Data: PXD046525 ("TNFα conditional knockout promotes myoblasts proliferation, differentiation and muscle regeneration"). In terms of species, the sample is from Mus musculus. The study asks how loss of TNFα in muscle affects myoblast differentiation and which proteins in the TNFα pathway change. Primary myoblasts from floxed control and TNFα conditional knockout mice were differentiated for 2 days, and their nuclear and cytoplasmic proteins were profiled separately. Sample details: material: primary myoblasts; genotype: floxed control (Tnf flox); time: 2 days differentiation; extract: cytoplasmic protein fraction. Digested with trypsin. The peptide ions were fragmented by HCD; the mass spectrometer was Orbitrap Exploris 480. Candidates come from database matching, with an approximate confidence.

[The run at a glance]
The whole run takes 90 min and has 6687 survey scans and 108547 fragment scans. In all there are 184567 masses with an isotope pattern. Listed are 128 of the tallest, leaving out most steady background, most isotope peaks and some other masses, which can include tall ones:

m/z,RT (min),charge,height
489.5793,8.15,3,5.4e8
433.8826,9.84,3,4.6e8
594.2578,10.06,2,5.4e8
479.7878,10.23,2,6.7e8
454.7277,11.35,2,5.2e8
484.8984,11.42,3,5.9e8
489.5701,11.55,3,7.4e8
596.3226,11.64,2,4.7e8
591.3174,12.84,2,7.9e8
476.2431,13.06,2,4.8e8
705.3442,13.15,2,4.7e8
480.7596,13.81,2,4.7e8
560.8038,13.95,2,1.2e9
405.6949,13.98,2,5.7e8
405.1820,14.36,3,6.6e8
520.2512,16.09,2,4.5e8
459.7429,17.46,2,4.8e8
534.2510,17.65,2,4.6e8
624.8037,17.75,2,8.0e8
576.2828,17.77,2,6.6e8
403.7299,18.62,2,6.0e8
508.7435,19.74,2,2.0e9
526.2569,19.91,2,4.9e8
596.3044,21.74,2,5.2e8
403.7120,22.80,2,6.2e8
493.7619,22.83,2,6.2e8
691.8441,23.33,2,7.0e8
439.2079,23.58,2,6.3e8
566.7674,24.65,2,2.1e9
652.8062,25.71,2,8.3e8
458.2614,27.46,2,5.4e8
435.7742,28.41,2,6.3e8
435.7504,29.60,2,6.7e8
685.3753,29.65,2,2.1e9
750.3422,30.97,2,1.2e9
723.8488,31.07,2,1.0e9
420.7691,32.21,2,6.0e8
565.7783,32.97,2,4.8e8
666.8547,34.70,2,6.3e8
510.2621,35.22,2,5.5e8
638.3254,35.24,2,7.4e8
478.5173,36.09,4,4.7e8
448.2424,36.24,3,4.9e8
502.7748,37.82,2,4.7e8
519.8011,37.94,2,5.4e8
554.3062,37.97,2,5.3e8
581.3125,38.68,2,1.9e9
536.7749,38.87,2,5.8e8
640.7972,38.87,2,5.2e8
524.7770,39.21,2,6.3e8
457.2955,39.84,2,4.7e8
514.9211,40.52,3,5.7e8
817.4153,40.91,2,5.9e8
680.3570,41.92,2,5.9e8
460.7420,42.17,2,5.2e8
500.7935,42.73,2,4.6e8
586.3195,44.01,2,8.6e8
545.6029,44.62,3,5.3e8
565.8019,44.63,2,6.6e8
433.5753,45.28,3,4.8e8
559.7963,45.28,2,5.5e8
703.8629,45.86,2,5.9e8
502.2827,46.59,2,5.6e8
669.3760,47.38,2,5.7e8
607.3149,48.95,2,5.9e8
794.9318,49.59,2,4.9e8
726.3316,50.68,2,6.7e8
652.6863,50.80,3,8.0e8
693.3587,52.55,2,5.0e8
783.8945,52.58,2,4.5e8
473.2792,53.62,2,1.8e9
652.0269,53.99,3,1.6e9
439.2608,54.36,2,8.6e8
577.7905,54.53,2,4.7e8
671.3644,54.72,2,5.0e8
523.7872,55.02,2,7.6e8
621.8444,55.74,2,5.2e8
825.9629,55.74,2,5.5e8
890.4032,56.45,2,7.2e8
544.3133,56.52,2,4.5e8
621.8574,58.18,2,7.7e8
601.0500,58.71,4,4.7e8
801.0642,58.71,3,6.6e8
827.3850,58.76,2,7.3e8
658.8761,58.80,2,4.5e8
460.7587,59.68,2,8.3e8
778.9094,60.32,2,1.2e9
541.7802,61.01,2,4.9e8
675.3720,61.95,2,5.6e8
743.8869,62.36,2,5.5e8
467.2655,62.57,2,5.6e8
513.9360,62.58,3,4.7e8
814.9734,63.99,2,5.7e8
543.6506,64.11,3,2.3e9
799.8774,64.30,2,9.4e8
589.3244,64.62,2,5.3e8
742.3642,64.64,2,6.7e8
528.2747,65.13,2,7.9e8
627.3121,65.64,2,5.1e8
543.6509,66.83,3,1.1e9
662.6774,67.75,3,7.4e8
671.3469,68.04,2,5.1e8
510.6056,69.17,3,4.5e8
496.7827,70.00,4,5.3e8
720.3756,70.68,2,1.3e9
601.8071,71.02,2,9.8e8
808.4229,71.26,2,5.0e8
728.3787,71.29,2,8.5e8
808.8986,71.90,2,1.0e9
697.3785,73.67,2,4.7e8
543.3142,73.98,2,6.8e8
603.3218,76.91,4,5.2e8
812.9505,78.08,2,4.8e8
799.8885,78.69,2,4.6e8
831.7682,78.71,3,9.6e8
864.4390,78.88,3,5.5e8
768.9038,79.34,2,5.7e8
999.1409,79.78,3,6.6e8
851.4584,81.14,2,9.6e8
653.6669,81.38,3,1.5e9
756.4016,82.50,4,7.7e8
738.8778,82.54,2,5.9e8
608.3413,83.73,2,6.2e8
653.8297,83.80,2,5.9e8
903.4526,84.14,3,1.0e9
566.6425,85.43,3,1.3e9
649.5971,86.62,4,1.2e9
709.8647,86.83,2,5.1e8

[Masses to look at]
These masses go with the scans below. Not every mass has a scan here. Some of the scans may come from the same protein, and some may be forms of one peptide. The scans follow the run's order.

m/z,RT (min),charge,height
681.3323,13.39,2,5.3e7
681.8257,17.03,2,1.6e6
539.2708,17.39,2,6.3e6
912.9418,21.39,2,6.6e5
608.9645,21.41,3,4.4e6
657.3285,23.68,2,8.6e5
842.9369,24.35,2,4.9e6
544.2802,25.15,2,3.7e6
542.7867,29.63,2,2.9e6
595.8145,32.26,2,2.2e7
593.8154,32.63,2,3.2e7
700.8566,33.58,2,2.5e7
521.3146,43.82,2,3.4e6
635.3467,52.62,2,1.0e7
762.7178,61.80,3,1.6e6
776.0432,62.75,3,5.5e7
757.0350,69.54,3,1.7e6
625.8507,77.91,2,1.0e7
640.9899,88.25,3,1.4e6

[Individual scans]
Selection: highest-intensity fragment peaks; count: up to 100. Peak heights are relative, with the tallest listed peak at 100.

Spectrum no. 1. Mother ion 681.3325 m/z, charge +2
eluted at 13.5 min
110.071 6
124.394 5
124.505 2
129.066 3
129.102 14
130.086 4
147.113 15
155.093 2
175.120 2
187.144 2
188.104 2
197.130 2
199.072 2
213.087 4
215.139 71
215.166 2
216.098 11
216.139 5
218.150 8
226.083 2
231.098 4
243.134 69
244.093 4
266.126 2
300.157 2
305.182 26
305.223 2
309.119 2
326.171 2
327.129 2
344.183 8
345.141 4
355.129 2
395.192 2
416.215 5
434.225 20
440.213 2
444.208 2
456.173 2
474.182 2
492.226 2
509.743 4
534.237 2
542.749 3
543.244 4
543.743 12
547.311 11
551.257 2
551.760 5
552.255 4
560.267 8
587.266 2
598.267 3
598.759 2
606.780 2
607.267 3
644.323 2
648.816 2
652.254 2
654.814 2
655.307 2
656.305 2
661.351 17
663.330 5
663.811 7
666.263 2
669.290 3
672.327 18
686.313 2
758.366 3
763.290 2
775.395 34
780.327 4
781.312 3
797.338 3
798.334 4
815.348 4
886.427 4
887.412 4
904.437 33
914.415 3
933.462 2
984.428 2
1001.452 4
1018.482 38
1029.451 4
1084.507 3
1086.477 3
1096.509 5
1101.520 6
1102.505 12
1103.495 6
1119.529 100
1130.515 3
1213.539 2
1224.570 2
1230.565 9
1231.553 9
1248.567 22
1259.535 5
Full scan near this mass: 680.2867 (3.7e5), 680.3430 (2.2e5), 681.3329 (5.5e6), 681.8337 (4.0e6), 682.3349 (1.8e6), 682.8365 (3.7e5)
Matched peaks:
ion	m/z
y1 +K	147.113
y2 +A	218.150
y3 +S	305.182
y4 +E	434.225
y5 +L	547.311
y6 +N	661.351
y7 +N	775.395
y8 +E	904.437
y9 +N	1018.482
y9^2+	509.743
y10 +T	1119.529
y10^2+	560.267
y11 +E	1248.567
b2 +IE	243.134
b3 +T	344.183
b5 +NE	587.266
b7 +NN	815.348
y1-18	129.102
y1-17	130.086
y4-18	416.215
y6-17	644.323
y7-17	758.366
y8-18	886.427
y8-17	887.412
y8-17^2+	444.208
y9-17	1001.452
y10-18	1101.520
y10-17	1102.505
y10-18^2+	551.257
y11-18	1230.565
y11-17	1231.553
b3-18	326.171
b4-18	440.213
b7-18	797.338
b7-17	798.334
a2	215.139
prec-18^2+	672.327
int TN-28	188.104
int ET-18	213.087
int TN	216.098
int NE-18	226.083
int ET	231.098
int NE	244.093
int ETN-18	327.129
int ETN	345.141
int ETNE	474.182
Peptide candidates:
#1 IETNENNLESAK, 99%
Protein: Cytoskeleton-associated protein 4 (Ckap4, Q8BMK4)

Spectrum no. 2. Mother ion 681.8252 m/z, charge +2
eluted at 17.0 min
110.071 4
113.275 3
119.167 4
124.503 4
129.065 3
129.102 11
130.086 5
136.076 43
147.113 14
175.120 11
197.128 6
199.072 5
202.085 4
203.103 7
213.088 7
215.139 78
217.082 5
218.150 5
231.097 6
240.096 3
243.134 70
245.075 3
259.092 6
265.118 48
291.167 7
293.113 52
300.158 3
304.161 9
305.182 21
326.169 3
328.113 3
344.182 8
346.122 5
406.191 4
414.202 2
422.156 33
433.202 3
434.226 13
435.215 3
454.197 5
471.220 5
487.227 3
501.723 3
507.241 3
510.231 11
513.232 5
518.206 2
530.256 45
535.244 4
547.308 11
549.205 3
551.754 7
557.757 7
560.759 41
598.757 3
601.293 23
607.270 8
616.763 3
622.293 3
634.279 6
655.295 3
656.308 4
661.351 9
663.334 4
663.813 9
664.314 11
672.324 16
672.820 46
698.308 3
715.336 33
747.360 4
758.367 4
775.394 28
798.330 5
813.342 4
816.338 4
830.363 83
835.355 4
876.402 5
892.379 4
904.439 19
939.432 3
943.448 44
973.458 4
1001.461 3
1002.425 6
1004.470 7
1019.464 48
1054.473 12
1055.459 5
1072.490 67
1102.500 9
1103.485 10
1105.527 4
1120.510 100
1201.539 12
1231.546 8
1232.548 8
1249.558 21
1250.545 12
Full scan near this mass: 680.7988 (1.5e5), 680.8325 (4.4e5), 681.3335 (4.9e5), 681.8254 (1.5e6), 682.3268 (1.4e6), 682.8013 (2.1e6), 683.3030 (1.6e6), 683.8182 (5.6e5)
Against scan 1, the neutral mass is about 0.99 Da heavier. Recurring here: scan 1's y1, y2, y3, y4, y5, y6, y7 and y8. Moved by the same mass, divided by the ion's charge: scan 1's b7 to 816.338, y9 to 1019.464, y9^2+ to 510.231, y10 to 1120.510, y10^2+ to 560.759.
Matched peaks:
ion	m/z
y1 +K	147.113
y2 +A	218.150
y3 +S	305.182
y4 +E	434.226
y5 +L	547.308
y6 +N	661.351
y7 +N	775.394
y8 +E	904.439
y9 +N[Deamidated]	1019.464
y9^2+	510.231
y10 +T	1120.510
y10^2+	560.759
y11 +E	1249.558
b2 +IE	243.134
b3 +T	344.182
b7	816.338
y1-18	129.102
y1-17	130.086
y7-17	758.367
y9-18	1001.461
y9-17^2+	501.723
y10-18	1102.500
y10-17	1103.485
y10-18^2+	551.754
y11-18	1231.546
y11-17^2+	616.763
b3-18	326.169
b7-18	798.330
a2	215.139
prec-18^2+	672.820
int TN[Deamidated]-18	199.072
int ET-28	203.103
int ET-18	213.088
int TN[Deamidated]	217.082
int ET	231.097
int N[Deamidated]E	245.075
int ETN[Deamidated]-18	328.113
int ETN[Deamidated]	346.122
int ENNL	471.220
y11-18 M+1	1232.548
Peptide candidates:
#1 IETN[Deamidated]ENNLESAK, 99%
Protein: Cytoskeleton-associated protein 4 (Ckap4, Q8BMK4)

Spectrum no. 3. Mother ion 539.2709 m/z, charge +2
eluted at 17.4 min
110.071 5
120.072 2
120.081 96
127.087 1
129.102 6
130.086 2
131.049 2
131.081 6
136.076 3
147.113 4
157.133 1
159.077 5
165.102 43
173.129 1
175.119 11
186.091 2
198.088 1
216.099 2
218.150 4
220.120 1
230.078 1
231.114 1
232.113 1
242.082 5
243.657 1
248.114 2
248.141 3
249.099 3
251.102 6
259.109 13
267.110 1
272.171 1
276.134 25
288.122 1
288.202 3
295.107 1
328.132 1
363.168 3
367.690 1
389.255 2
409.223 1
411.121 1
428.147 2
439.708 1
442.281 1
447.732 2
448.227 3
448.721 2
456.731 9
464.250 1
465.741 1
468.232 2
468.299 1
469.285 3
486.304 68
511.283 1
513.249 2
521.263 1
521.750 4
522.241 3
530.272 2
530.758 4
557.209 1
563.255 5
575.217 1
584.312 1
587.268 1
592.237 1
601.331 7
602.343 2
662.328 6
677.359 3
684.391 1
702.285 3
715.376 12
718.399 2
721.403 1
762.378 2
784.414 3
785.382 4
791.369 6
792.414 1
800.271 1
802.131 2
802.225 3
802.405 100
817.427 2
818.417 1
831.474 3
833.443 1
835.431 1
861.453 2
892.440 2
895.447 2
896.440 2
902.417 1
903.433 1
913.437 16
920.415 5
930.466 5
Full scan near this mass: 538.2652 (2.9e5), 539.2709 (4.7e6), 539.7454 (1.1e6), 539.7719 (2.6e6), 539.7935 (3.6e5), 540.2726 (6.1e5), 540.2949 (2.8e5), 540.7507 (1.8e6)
Matched peaks:
ion	m/z
y1 +R	175.119
y2 +L	288.202
y3 +T	389.255
y4 +P	486.304
y4^2+	243.657
y5 +D	601.331
y6 +N	715.376
y7 +S	802.405
y8 +Q	930.466
y8^2+	465.741
b2 +FQ	276.134
b3 +S	363.168
b5 +ND	592.237
b8 +PTL	903.433
y4-18	468.299
y4-17	469.285
y5-17	584.312
y7-17	785.382
y8-17	913.437
y8-18^2+	456.731
b2-17	259.109
b5-17	575.217
a2	248.141
prec-18^2+	530.272
prec-17^2+	530.758
int QS-18	198.088
int QS	216.099
int ND	230.078
imm. F	120.081
Peptide candidates:
#1 FQSNDPTLR, 99%
Protein: Coatomer subunit gamma-1 (Copg1, Q9QZE5)

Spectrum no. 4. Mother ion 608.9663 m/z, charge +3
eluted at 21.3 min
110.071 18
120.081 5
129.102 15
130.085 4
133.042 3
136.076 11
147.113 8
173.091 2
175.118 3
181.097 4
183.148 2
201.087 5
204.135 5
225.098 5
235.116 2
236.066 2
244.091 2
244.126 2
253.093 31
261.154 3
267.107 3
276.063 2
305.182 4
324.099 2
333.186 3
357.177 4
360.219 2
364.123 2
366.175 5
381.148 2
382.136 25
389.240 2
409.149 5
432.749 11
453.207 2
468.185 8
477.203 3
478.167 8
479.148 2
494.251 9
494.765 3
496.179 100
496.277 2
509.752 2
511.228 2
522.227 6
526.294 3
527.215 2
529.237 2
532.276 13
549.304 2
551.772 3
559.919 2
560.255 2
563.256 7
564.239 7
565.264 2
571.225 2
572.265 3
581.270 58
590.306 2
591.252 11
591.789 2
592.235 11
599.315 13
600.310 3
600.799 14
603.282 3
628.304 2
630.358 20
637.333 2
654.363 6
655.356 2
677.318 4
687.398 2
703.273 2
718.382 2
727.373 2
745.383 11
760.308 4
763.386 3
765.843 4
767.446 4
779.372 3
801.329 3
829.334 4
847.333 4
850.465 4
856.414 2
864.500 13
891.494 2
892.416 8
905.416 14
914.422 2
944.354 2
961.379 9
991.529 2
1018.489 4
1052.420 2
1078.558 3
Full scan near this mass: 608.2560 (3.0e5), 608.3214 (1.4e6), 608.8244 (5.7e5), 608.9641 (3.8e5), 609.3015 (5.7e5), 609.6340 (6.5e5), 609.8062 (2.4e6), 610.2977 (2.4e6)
Matched peaks:
ion	m/z
y1 +K	147.113
y3 +LE	389.240
y4 +H	526.294
y5 +Q	654.363
y6 +L	767.446
y7 +P	864.500
y7^2+	432.749
y11^2+	590.306
b2 +KD	244.126
b8	760.308
b9 +S	847.333
b10 +N	961.379
y1-18	129.102
y1-17	130.085
y5-17	637.333
b5-18	571.225
b9-18	829.334
b10-17	944.354
prec-17^3+	603.282
imm. H	110.071
Peptide candidates:
#1 KDEESGGGSNPLQHLEK, 99%
Protein: Coatomer subunit gamma-1 (Copg1, Q9QZE5)

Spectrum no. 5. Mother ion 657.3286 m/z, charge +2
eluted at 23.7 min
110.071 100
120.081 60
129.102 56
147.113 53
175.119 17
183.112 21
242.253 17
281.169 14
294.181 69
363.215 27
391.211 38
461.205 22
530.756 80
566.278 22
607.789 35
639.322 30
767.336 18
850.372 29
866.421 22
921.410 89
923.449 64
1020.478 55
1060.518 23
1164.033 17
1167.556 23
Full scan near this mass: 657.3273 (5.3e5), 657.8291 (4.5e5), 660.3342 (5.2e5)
Matched peaks:
ion	m/z
y1 +K	147.113
y2 +F	294.181
y8	866.421
y9 +G	923.449
y10 +H	1060.518
y10^2+	530.756
y11^2+ +A	566.278
b2 +[Delta:H(2)C(2)]-VG	183.112
b4 +AH	391.211
b9	850.372
b10 +A	921.410
b10^2+	461.205
b11 +V	1020.478
b12 +F	1167.556
y1-18	129.102
a4	363.215
imm. H	110.071
imm. F	120.081
Peptide candidates:
#1 [Delta:H(2)C(2)]-VGAHGSEEGAVFK, 55%
Protein: Cytoskeleton-associated protein 4 (Ckap4, Q8BMK4), if the peptide is right

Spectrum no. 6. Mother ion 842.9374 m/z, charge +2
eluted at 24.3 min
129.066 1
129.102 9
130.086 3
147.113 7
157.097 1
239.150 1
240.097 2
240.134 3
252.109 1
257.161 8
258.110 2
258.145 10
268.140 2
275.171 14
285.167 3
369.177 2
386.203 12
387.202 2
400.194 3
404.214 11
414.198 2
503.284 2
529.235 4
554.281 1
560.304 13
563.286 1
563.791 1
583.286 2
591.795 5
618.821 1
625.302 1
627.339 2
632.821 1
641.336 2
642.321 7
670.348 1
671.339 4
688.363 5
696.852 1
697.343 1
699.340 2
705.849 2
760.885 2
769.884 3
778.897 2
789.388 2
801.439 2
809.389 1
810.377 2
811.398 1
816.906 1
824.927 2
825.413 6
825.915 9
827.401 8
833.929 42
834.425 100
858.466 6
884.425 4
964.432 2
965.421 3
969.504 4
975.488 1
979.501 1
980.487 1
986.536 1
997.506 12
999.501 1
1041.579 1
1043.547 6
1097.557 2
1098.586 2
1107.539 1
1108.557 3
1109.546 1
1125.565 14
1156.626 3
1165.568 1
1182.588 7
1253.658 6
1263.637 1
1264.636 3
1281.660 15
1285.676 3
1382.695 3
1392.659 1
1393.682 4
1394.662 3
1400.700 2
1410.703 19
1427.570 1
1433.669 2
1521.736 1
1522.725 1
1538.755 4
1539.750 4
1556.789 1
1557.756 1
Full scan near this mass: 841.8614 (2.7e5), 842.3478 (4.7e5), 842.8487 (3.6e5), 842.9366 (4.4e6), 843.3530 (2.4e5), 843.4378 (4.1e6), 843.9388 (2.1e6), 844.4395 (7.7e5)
Matched peaks:
ion	m/z
y1 +K	147.113
y2 +Q	275.171
y3 +E	404.214
y4 +V	503.284
y5 +G	560.304
y6 +Q	688.363
y7 +L	801.439
y8 +G	858.466
y9 +Q	986.536
y10 +G	1043.547
y11 +L	1156.626
y12 +E	1285.676
y13 +D	1400.700
y14 +R	1556.789
y14^2+	778.897
b2 +QR	285.167
b3 +D	400.194
b4 +E	529.235
b5 +L	642.321
b6 +G	699.340
b7 +Q	827.401
b7^2+	414.198
b8 +G	884.425
b9 +L	997.506
b10 +Q	1125.565
b10^2+	563.286
b11 +G	1182.588
b11^2+	591.795
b12 +V	1281.660
b12^2+	641.336
b13 +E	1410.703
b13^2+	705.849
b14 +Q	1538.755
b14^2+	769.884
y1-18	129.102
y1-17	130.086
y2-18	257.161
y2-17	258.145
y3-18	386.203
y6-18	670.348
y6-17	671.339
y9-17	969.504
y13-18	1382.695
b2-17	268.140
b5-17	625.302
b7-18	809.389
b7-17	810.377
b9-18	979.501
b9-17	980.487
b10-18^2+	554.281
b11-17	1165.568
b11-17^2+	583.286
b12-18	1263.637
b12-17	1264.636
b12-17^2+	632.821
b13-17	1393.682
b13-18^2+	696.852
b13-17^2+	697.343
b14-17	1521.736
b14-18^2+	760.885
a12	1253.658
prec-18^2+	833.929
prec-17^2+	834.425
int GV	157.097
int EQ-18	240.097
int EQ	258.110
b10^2+ M+1	563.791
b14 M+1	1539.750
Peptide candidates:
#1 QRDELGQGLQGVEQK, 99%
Protein: Cytoskeleton-associated protein 4 (Ckap4, Q8BMK4)

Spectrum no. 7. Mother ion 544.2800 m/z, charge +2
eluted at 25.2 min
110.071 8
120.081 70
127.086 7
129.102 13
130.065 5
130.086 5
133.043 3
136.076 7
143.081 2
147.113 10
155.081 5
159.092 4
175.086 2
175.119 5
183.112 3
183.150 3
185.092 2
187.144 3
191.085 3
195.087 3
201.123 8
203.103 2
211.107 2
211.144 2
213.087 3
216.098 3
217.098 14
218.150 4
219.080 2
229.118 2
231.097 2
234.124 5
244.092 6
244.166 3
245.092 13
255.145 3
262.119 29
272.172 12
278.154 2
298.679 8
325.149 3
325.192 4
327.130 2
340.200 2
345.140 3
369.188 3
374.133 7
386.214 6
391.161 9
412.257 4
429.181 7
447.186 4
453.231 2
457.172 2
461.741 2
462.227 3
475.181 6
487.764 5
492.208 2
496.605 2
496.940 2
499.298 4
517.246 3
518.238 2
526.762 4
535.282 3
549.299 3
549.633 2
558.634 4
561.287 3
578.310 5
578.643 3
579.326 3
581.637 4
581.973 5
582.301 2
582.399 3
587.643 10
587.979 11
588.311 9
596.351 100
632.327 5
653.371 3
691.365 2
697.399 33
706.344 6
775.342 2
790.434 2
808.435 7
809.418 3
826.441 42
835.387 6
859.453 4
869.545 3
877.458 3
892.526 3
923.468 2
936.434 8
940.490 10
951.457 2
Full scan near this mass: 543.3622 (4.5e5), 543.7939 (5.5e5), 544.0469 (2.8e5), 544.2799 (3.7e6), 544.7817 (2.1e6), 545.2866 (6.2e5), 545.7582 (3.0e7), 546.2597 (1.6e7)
Matched peaks:
ion	m/z
y1 +R	175.119
y2 +P	272.172
y3 +N	386.214
y4 +I	499.298
y5 +P	596.351
y5^2+	298.679
y6 +T	697.399
y7 +E	826.441
y8 +N	940.490
b2 +FN	262.119
b3 +E	391.161
b4 +T	492.208
y2-17	255.145
y3-17	369.188
y5-17	579.326
y6-18^2+	340.200
y7-18	808.435
y7-17	809.418
y8-18^2+	461.741
b2-17	245.092
b3-17	374.133
b4-17	475.181
a2	234.124
int PI-28	183.150
int ET-28	203.103
int PI	211.144
int ET-18	213.087
int NE-28	216.098
int ET	231.097
int NE	244.092
int NET-18	327.130
int NET	345.140
imm. F	120.081
Peptide candidates:
#1 FNETPINPR, 99%
Protein: Coatomer subunit gamma-1 (Copg1, Q9QZE5) (or a close relative)

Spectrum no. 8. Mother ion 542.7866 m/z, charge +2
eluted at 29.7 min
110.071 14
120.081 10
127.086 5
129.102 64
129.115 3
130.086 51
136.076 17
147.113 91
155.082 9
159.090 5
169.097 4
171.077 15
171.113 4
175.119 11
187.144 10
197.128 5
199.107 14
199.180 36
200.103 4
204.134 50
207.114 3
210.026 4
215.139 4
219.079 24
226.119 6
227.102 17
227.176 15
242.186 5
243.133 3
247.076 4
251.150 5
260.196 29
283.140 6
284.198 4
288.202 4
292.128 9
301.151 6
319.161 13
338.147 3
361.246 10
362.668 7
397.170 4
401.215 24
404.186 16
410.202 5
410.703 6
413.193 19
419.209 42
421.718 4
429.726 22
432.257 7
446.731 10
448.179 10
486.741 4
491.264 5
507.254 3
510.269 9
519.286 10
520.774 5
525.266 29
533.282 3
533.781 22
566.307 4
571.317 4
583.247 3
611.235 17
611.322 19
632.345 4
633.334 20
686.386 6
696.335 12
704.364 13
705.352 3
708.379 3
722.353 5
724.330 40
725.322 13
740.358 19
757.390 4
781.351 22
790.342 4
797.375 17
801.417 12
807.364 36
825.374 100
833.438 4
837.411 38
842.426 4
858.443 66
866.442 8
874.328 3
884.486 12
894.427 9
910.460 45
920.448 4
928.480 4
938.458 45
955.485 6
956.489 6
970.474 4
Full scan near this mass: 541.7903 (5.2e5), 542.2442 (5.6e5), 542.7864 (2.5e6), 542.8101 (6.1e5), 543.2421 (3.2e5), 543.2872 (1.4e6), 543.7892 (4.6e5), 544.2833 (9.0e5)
Matched peaks:
ion	m/z
y1 +K	147.113
y2 +I	260.196
y3 +T	361.246
y7	928.480
b3 +RMC[Carbamidomethyl]	448.179
b4 +Y	611.235
b5 +L	724.330
b5^2+	362.668
b6 +T	825.374
b6^2+	413.193
b7 +I	938.458
y1-18	129.102
y1-17	130.086
y2-18	242.186
y7-18	910.460
b6-18	807.364
b6-18^2+	404.186
b7-18	920.448
a1	129.115
a4	583.247
a5	696.335
a6	797.375
prec-18^2+	533.781
imm. Y	136.076
Peptide candidates:
#1 RMC[Carbamidomethyl]YLTIK, 95%
Protein: Coatomer subunit gamma-1 (Copg1, Q9QZE5) (or a close relative)

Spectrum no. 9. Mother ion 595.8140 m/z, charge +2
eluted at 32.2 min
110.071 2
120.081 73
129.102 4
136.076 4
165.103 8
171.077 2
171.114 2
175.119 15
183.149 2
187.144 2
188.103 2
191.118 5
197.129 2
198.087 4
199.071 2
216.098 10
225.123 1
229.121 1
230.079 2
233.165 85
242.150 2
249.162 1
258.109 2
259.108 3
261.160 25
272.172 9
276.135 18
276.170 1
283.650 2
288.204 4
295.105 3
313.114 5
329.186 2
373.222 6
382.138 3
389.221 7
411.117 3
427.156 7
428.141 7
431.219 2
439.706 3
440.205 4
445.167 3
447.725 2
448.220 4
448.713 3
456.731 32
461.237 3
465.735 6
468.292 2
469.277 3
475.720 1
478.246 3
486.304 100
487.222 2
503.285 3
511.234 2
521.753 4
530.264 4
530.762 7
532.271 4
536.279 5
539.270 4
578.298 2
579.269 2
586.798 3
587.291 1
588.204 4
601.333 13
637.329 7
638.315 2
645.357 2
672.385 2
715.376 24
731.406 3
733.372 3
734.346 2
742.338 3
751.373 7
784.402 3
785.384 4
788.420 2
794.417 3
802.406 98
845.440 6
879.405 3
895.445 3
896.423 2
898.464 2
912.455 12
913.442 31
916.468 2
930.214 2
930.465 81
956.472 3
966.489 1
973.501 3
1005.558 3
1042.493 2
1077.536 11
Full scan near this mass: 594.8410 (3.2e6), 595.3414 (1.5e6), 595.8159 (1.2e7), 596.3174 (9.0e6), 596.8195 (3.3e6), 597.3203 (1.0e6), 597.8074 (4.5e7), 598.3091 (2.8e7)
Compared with scan 3, the neutral mass is about 113.09 Da heavier. The peaks in common include that scan's y1, y2, y4, y5, y6, y7, y8 and y8^2+. Moved by the same mass: scan 3's b2 to 389.221 (b3 here).
Matched peaks:
ion	m/z
y1 +R	175.119
y2 +L	288.204
y4 +PT	486.304
y5 +D	601.333
y6 +N	715.376
y7 +S	802.406
y8 +Q	930.465
y8^2+	465.735
y9 +F	1077.536
y9^2+	539.270
b2 +LF	261.160
b3 +Q	389.221
y4-18	468.292
y4-17	469.277
y7-18	784.402
y7-17	785.384
y8-18	912.455
y8-17	913.442
y8-18^2+	456.731
y9-18^2+	530.264
y9-17^2+	530.762
a2	233.165
int QS-28	188.103
int QS-18	198.087
int QS	216.098
int ND	230.079
int FQ	276.135
int QSND	445.167
imm. F	120.081
Peptide candidates:
#1 LFQSNDPTLR, 99%
Protein: Coatomer subunit gamma-1 (Copg1, Q9QZE5)

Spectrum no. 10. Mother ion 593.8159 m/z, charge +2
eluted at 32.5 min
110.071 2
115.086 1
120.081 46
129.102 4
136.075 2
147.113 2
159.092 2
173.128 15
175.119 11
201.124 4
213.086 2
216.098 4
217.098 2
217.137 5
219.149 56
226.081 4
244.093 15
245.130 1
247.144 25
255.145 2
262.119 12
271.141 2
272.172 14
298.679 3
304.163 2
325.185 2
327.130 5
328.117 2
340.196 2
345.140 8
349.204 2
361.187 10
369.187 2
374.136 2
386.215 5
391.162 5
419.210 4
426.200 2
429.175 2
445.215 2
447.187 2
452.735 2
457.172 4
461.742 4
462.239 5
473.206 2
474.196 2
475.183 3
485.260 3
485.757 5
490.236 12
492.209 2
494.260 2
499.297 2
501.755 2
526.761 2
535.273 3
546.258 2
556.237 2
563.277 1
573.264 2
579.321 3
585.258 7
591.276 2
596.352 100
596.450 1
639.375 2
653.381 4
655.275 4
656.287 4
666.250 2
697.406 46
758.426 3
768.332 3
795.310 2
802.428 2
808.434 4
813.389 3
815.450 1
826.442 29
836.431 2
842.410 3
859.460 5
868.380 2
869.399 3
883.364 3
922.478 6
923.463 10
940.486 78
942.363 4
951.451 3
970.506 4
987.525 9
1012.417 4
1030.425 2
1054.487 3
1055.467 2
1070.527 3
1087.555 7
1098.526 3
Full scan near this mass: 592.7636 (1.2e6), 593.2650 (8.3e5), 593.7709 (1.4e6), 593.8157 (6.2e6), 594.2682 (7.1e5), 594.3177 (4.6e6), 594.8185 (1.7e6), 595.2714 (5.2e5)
Compared with scan 7, the neutral mass is about 99.07 Da heavier. Shared peaks include scan 7's y2, y3, y4, y5, y5^2+, y6, y7 and y8. Moved by the same mass: scan 7's b2 to 361.187 (b3 here), b4 to 591.276 (b5 here).
Matched peaks:
ion	m/z
y1 +R	175.119
y2 +P	272.172
y3 +N	386.215
y4 +I	499.297
y5 +P	596.352
y5^2+	298.679
y6 +T	697.406
y6^2+	349.204
y7 +E	826.442
y8 +N	940.486
y9 +F	1087.555
b2 +VF	247.144
b3 +N	361.187
b5 +ET	591.276
y2-17	255.145
y3-17	369.187
y5-17	579.321
y6-18^2+	340.196
y7-18	808.434
y8-18	922.478
y8-17	923.463
y8-18^2+	461.742
y9-17	1070.527
y9-18^2+	535.273
b4-17	473.206
b5-18	573.264
a2	219.149
int NE-28	216.098
int NE-18	226.081
int NE	244.093
int FN	262.119
int PIN	325.185
int NET-18	327.130
int NET	345.140
int FNE	391.162
int FNET	492.209
imm. F	120.081
Peptide candidates:
#1 VFNETPINPR, 99%
Protein: Coatomer subunit gamma-1 (Copg1, Q9QZE5)

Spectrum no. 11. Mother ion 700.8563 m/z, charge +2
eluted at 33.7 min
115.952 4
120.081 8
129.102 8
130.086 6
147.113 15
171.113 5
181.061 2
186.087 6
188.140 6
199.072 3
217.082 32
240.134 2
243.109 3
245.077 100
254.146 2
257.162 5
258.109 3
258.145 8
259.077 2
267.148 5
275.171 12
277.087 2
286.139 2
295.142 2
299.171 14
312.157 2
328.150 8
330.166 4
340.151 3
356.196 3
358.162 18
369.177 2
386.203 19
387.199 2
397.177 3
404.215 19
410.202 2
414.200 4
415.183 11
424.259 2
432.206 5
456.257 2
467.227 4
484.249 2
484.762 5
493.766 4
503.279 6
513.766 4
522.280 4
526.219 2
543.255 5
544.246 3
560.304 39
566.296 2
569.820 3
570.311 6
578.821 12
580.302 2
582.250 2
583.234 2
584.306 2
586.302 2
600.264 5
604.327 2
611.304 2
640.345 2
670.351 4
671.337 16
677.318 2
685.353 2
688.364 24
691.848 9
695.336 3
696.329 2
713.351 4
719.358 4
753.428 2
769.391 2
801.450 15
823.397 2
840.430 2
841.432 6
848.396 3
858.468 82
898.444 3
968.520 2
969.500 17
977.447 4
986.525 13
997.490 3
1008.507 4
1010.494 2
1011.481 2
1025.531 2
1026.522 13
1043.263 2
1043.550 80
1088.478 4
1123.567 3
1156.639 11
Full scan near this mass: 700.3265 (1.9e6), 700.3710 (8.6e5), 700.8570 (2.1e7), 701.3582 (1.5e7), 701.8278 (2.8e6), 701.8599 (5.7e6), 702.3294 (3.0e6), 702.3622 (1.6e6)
Compared with scan 6, the neutral mass is about 284.16 Da lighter. Shared peaks include that scan's y4, y5, y6, y7, y8, y9, y10 and y11. Shifted by that mass: that scan's b4 to 245.077 (b2 here), b5 to 358.162 (b3 here), b6 to 415.183 (b4 here), b8 to 600.264 (b6 here), b9 to 713.351 (b7 here).
Matched peaks:
ion	m/z
y1 +K	147.113
y2 +Q	275.171
y3 +E	404.215
y4 +V	503.279
y5 +G	560.304
y6 +Q	688.364
y7 +L	801.450
y8 +G	858.468
y9 +Q	986.525
y9^2+	493.766
y10 +G	1043.550
y10^2+	522.280
y11 +L	1156.639
y11^2+	578.821
b2 +DE	245.077
b3 +L	358.162
b4 +G	415.183
b6 +QG	600.264
b7 +L	713.351
b10 +QGV	997.490
y1-18	129.102
y1-17	130.086
y2-18	257.162
y2-17	258.145
y3-18	386.203
y6-18	670.351
y6-17	671.337
y9-18	968.520
y9-17	969.500
y9-18^2+	484.762
y10-18	1025.531
y10-17	1026.522
y10-17^2+	513.766
y11-18^2+	569.820
y11-17^2+	570.311
b3-18	340.151
b4-18	397.177
b5-17	526.219
b6-18	582.250
b6-17	583.234
b7-18	695.336
b7-17	696.329
b8-18	823.397
a2	217.082
a3	330.166
a7	685.353
prec-18^2+	691.848
int LG	171.113
int GQ	186.087
int GQG	243.109
int EQ	258.109
int GVE	286.139
int LGQ	299.171
int LGQG	356.196
int QGVE	414.200
Peptide candidates:
#1 DELGQGLQGVEQK, 99%
Protein: Cytoskeleton-associated protein 4 (Ckap4, Q8BMK4)

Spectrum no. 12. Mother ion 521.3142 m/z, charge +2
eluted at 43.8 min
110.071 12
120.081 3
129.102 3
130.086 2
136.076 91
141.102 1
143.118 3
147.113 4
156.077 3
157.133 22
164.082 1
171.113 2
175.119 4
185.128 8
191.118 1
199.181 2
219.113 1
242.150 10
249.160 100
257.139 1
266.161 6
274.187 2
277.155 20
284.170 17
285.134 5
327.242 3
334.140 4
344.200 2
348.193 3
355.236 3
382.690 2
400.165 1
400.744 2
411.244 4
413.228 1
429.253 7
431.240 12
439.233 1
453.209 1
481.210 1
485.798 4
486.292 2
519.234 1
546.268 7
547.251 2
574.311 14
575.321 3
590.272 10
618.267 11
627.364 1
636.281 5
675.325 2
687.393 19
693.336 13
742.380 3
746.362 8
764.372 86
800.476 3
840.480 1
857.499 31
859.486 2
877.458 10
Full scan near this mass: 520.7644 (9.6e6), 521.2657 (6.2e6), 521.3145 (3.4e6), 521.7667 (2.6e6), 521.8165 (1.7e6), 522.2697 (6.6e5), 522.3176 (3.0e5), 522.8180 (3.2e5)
Matched peaks:
ion	m/z
y1 +R	175.119
y2 +V	274.187
y3 +H	411.244
y4 +Y	574.311
y5 +L	687.393
y5^2+	344.200
y6 +L	800.476
y6^2+	400.744
y7 +G	857.499
y7^2+	429.253
y8^2+ +L	485.798
b2 +AL	185.128
b3 +G	242.150
b4 +L	355.236
y7-17	840.480
a2	157.133
a4	327.242
imm. H	110.071
imm. Y	136.076
Peptide candidates:
#1 ALGLLYHVR, 99%
Protein: Coatomer subunit gamma-1 (Copg1, Q9QZE5)

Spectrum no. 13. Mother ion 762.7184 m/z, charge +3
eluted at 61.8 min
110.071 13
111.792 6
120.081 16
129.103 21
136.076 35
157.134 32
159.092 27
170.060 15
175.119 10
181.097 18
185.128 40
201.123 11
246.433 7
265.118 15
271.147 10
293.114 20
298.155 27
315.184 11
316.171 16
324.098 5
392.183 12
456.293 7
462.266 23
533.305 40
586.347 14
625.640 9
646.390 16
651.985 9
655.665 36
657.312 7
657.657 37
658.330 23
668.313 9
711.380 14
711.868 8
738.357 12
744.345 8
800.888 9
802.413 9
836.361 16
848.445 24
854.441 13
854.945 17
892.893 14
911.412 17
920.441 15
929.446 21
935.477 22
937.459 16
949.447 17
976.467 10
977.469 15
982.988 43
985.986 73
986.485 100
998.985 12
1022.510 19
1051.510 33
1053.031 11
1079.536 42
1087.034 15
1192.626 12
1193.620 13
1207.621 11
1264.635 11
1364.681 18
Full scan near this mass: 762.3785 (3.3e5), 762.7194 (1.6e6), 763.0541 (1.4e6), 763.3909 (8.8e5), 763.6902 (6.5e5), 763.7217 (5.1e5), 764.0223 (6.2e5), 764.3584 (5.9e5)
Matched peaks:
ion	m/z
y1 +R	175.119
y4 +STV	462.266
y5 +A	533.305
y6 +L	646.390
y8 +SD	848.445
y9 +S	935.477
y10 +S	1022.510
y11 +G	1079.536
y12 +L	1192.626
y14 +GN[Deamidated]	1364.681
y16^2+ +HV	800.888
y18^2+ +QE	929.446
y19^2+ +L	985.986
y20^2+ +M	1051.510
y21^2+ +A	1087.034
b2 +LA	185.128
b3 +M	316.171
b11	1207.621
b12 +G	1264.635
y6-17^2+	315.184
y18-18^2+	920.441
y19-17^2+	977.469
b3-18	298.155
a2	157.134
int TV	201.123
imm. H	110.071
y19^2+ M+1	986.485
y12 M+1	1193.620
Peptide candidates:
#1 LAMLQEHVGN[Deamidated]LGSSSDLASTVR, 95%
Protein: Cytoskeleton-associated protein 4 (Ckap4, Q8BMK4)

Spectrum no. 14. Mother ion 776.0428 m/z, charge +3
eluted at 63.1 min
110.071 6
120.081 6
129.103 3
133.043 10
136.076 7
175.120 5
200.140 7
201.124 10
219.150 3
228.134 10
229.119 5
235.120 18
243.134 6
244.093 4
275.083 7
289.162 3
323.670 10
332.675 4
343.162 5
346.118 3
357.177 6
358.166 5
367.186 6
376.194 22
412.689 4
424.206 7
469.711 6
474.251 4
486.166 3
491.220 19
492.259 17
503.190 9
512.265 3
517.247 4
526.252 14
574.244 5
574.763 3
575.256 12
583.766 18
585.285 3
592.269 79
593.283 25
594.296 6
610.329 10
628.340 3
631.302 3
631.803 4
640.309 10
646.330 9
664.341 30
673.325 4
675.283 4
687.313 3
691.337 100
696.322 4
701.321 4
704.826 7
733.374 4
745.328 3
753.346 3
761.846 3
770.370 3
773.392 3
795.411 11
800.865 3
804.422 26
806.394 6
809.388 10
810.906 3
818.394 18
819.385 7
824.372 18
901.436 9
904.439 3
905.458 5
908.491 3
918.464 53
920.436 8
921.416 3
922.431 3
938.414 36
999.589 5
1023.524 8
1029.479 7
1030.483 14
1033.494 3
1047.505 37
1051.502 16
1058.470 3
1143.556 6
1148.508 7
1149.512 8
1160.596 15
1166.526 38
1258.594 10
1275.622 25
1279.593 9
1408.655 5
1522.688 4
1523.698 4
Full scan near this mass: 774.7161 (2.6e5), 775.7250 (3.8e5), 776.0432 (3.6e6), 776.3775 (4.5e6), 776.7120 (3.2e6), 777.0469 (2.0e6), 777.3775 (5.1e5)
Matched peaks:
ion	m/z
y1 +R	175.120
y2 +N	289.162
y3 +S	376.194
y4 +D	491.220
y5 +T	592.269
y6 +V	691.337
y7 +L	804.422
y8 +N	918.464
y9 +E	1047.505
y10 +L	1160.596
y11 +D	1275.622
b2 +HP	235.120
b5 +SAV	492.259
b7 +TA	664.341
b7^2+	332.675
b8 +C[Carbamidomethyl]	824.372
b8^2+	412.689
b9 +N	938.414
b9^2+	469.711
b10 +L	1051.502
b10^2+	526.252
b11 +D	1166.526
b11^2+	583.766
b12^2+ +L	640.309
b13 +E	1408.655
b13^2+	704.826
b14 +N	1522.688
b14^2+	761.846
b15^2+ +L	818.394
y6-18	673.325
y8-17	901.436
y9-17	1030.483
y10-17	1143.556
y11-17	1258.594
b5-18	474.251
b7-18	646.330
b7-18^2+	323.670
b10-18	1033.494
b10-18^2+	517.247
b11-18	1148.508
b11-17	1149.512
b11-18^2+	574.763
b11-17^2+	575.256
b12-18^2+	631.302
b12-17^2+	631.803
b13-17^2+	696.322
b14-17^2+	753.346
b15-18^2+	809.388
prec-17^3+	770.370
int NL-28	200.140
int VT	201.124
int NL	228.134
int LD	229.119
int LE	243.134
int EN	244.093
int C[Carbamidomethyl]N	275.083
int NLD	343.162
int AC[Carbamidomethyl]N	346.118
int LEN	357.177
int C[Carbamidomethyl]NLD	503.190
imm. H	110.071
imm. C(cam)	133.043
b14 M+1	1523.698
Peptide candidates:
#1 HPSAVTAC[Carbamidomethyl]NLDLENLVTDSNR, 99%
Protein: Coatomer subunit gamma-1 (Copg1, Q9QZE5)

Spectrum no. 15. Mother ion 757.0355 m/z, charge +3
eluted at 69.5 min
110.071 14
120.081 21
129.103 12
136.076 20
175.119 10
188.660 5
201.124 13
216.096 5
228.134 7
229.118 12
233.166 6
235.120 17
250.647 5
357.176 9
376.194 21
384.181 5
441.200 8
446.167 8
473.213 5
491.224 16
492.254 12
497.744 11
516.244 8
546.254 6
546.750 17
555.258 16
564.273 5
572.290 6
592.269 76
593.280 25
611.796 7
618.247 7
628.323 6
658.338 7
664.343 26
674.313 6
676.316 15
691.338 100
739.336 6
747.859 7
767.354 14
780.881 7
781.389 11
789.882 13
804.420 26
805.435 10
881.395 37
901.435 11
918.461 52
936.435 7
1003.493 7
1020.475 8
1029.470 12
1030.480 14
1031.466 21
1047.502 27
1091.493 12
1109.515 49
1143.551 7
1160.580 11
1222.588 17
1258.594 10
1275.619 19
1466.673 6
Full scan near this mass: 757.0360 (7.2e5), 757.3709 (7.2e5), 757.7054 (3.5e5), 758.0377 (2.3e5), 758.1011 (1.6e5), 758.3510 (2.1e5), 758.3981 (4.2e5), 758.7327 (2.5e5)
Relative to scan 14, this peptide measures about 57.02 Da lighter. Recurring here: that scan's y4, y5, y6, y7, y8, y9, y10 and y11. Shifted by that mass, divided by the ion's charge: that scan's b8 to 767.354, b8^2+ to 384.181, b9 to 881.395, b9^2+ to 441.200, b10^2+ to 497.744.
Matched peaks:
ion	m/z
y1 +R	175.119
y3 +SN	376.194
y4 +D	491.224
y5 +T	592.269
y6 +V	691.338
y7 +L	804.420
y8 +N	918.461
y9 +E	1047.502
y10 +L	1160.580
y11 +D	1275.619
b2 +HP	235.120
b5 +SAV	492.254
b7 +TA	664.343
b8 +C	767.354
b8^2+	384.181
b9 +N	881.395
b9^2+	441.200
b10^2+ +L	497.744
b11 +D	1109.515
b11^2+	555.258
b12 +L	1222.588
b12^2+	611.796
b13^2+ +E	676.316
b15^2+ +NL	789.882
y4-18	473.213
y6-17	674.313
y8-17	901.435
y9-17	1030.480
y10-17	1143.551
y10-17^2+	572.290
y11-17	1258.594
b11-18	1091.493
b11-18^2+	546.254
b11-17^2+	546.750
b15-18^2+	780.881
int VT	201.124
int NL	228.134
int LD	229.118
int LEN	357.176
int CNLD	446.167
imm. H	110.071
b15-18^2+ M+1	781.389
Peptide candidates:
#1 HPSAVTACNLDLENLVTDSNR, 99%
Protein: Coatomer subunit gamma-1 (Copg1, Q9QZE5)

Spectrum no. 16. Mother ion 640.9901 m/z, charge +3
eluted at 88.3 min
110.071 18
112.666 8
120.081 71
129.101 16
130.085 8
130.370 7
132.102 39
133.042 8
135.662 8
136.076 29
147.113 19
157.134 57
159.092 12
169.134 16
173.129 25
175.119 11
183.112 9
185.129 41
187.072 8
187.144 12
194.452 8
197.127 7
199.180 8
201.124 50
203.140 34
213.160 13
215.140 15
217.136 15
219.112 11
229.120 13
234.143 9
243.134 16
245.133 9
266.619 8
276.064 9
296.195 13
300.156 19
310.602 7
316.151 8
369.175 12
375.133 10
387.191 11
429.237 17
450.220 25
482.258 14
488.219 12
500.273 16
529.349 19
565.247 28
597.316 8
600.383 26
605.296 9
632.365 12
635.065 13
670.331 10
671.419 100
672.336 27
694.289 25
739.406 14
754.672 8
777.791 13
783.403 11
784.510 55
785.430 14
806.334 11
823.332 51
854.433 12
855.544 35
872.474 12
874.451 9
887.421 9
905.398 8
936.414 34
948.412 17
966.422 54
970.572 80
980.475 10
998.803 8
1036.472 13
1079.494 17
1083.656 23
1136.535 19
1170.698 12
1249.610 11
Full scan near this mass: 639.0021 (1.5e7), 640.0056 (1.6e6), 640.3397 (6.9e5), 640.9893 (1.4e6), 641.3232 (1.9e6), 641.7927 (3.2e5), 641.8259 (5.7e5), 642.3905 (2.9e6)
Matched peaks:
ion	m/z
y1 +K	147.113
y2 +S	234.143
y4 +SE	450.220
y5 +N[Deamidated]	565.247
y6 +E	694.289
y7 +E	823.332
y8 +I	936.414
y10 +SI	1136.535
y11 +I	1249.610
b2 +AI	185.129
b6	672.336
b7 +I	785.430
y1-18	129.101
y1-17	130.085
a2	157.134
int VDC[Carbamidomethyl]	375.133
int IVDC[Carbamidomethyl]	488.219
imm. C(cam)	133.042
Peptide candidates:
#1 AIVDC[Carbamidomethyl]IISIIEEN[Deamidated]SESK, 99%
Protein: Coatomer subunit gamma-1 (Copg1, Q9QZE5)

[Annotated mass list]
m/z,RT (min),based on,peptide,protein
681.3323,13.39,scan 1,IETNENNLESAK,Ckap4
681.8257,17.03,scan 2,IETN[Deamidated]ENNLESAK,Ckap4
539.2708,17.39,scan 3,FQSNDPTLR,Copg1
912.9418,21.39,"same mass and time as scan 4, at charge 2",KDEESGGGSNPLQHLEK,Copg1
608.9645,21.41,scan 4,KDEESGGGSNPLQHLEK,Copg1
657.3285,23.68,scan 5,[Delta:H(2)C(2)]-VGAHGSEEGAVFK (uncertain),"Ckap4, if the peptide is right"
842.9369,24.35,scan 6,QRDELGQGLQGVEQK,Ckap4
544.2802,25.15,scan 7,FNETPINPR,Copg1 (or a close relative)
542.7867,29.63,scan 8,RMC[Carbamidomethyl]YLTIK,Copg1 (or a close relative)
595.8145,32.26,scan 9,LFQSNDPTLR,Copg1
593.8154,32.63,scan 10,VFNETPINPR,Copg1
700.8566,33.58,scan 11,DELGQGLQGVEQK,Ckap4
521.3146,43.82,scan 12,ALGLLYHVR,Copg1
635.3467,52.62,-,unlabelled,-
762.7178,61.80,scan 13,LAMLQEHVGN[Deamidated]LGSSSDLASTVR,Ckap4
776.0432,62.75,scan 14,HPSAVTAC[Carbamidomethyl]NLDLENLVTDSNR,Copg1
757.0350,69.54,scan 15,HPSAVTACNLDLENLVTDSNR,Copg1
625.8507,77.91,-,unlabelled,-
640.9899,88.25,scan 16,AIVDC[Carbamidomethyl]IISIIEEN[Deamidated]SESK,Copg1

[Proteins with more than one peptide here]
- Scans 1, 2, 6, 11 and 13: 4 peptides of Cytoskeleton-associated protein 4 (Ckap4, Q8BMK4). These scans cover residues 126-140, 428-449 and 540-551 of its 575 residues. Scan 5 may belong here too.
- Scans 3, 4, 7, 8, 9, 10, 12, 14, 15 and 16: 9 peptides of Coatomer subunit gamma-1 (Copg1, Q9QZE5). These scans cover residues 8-24, 33-42, 76-93, 196-204, 318-338 and 416-432 of its 874 residues. 2 of the peptides could also come from a close relative.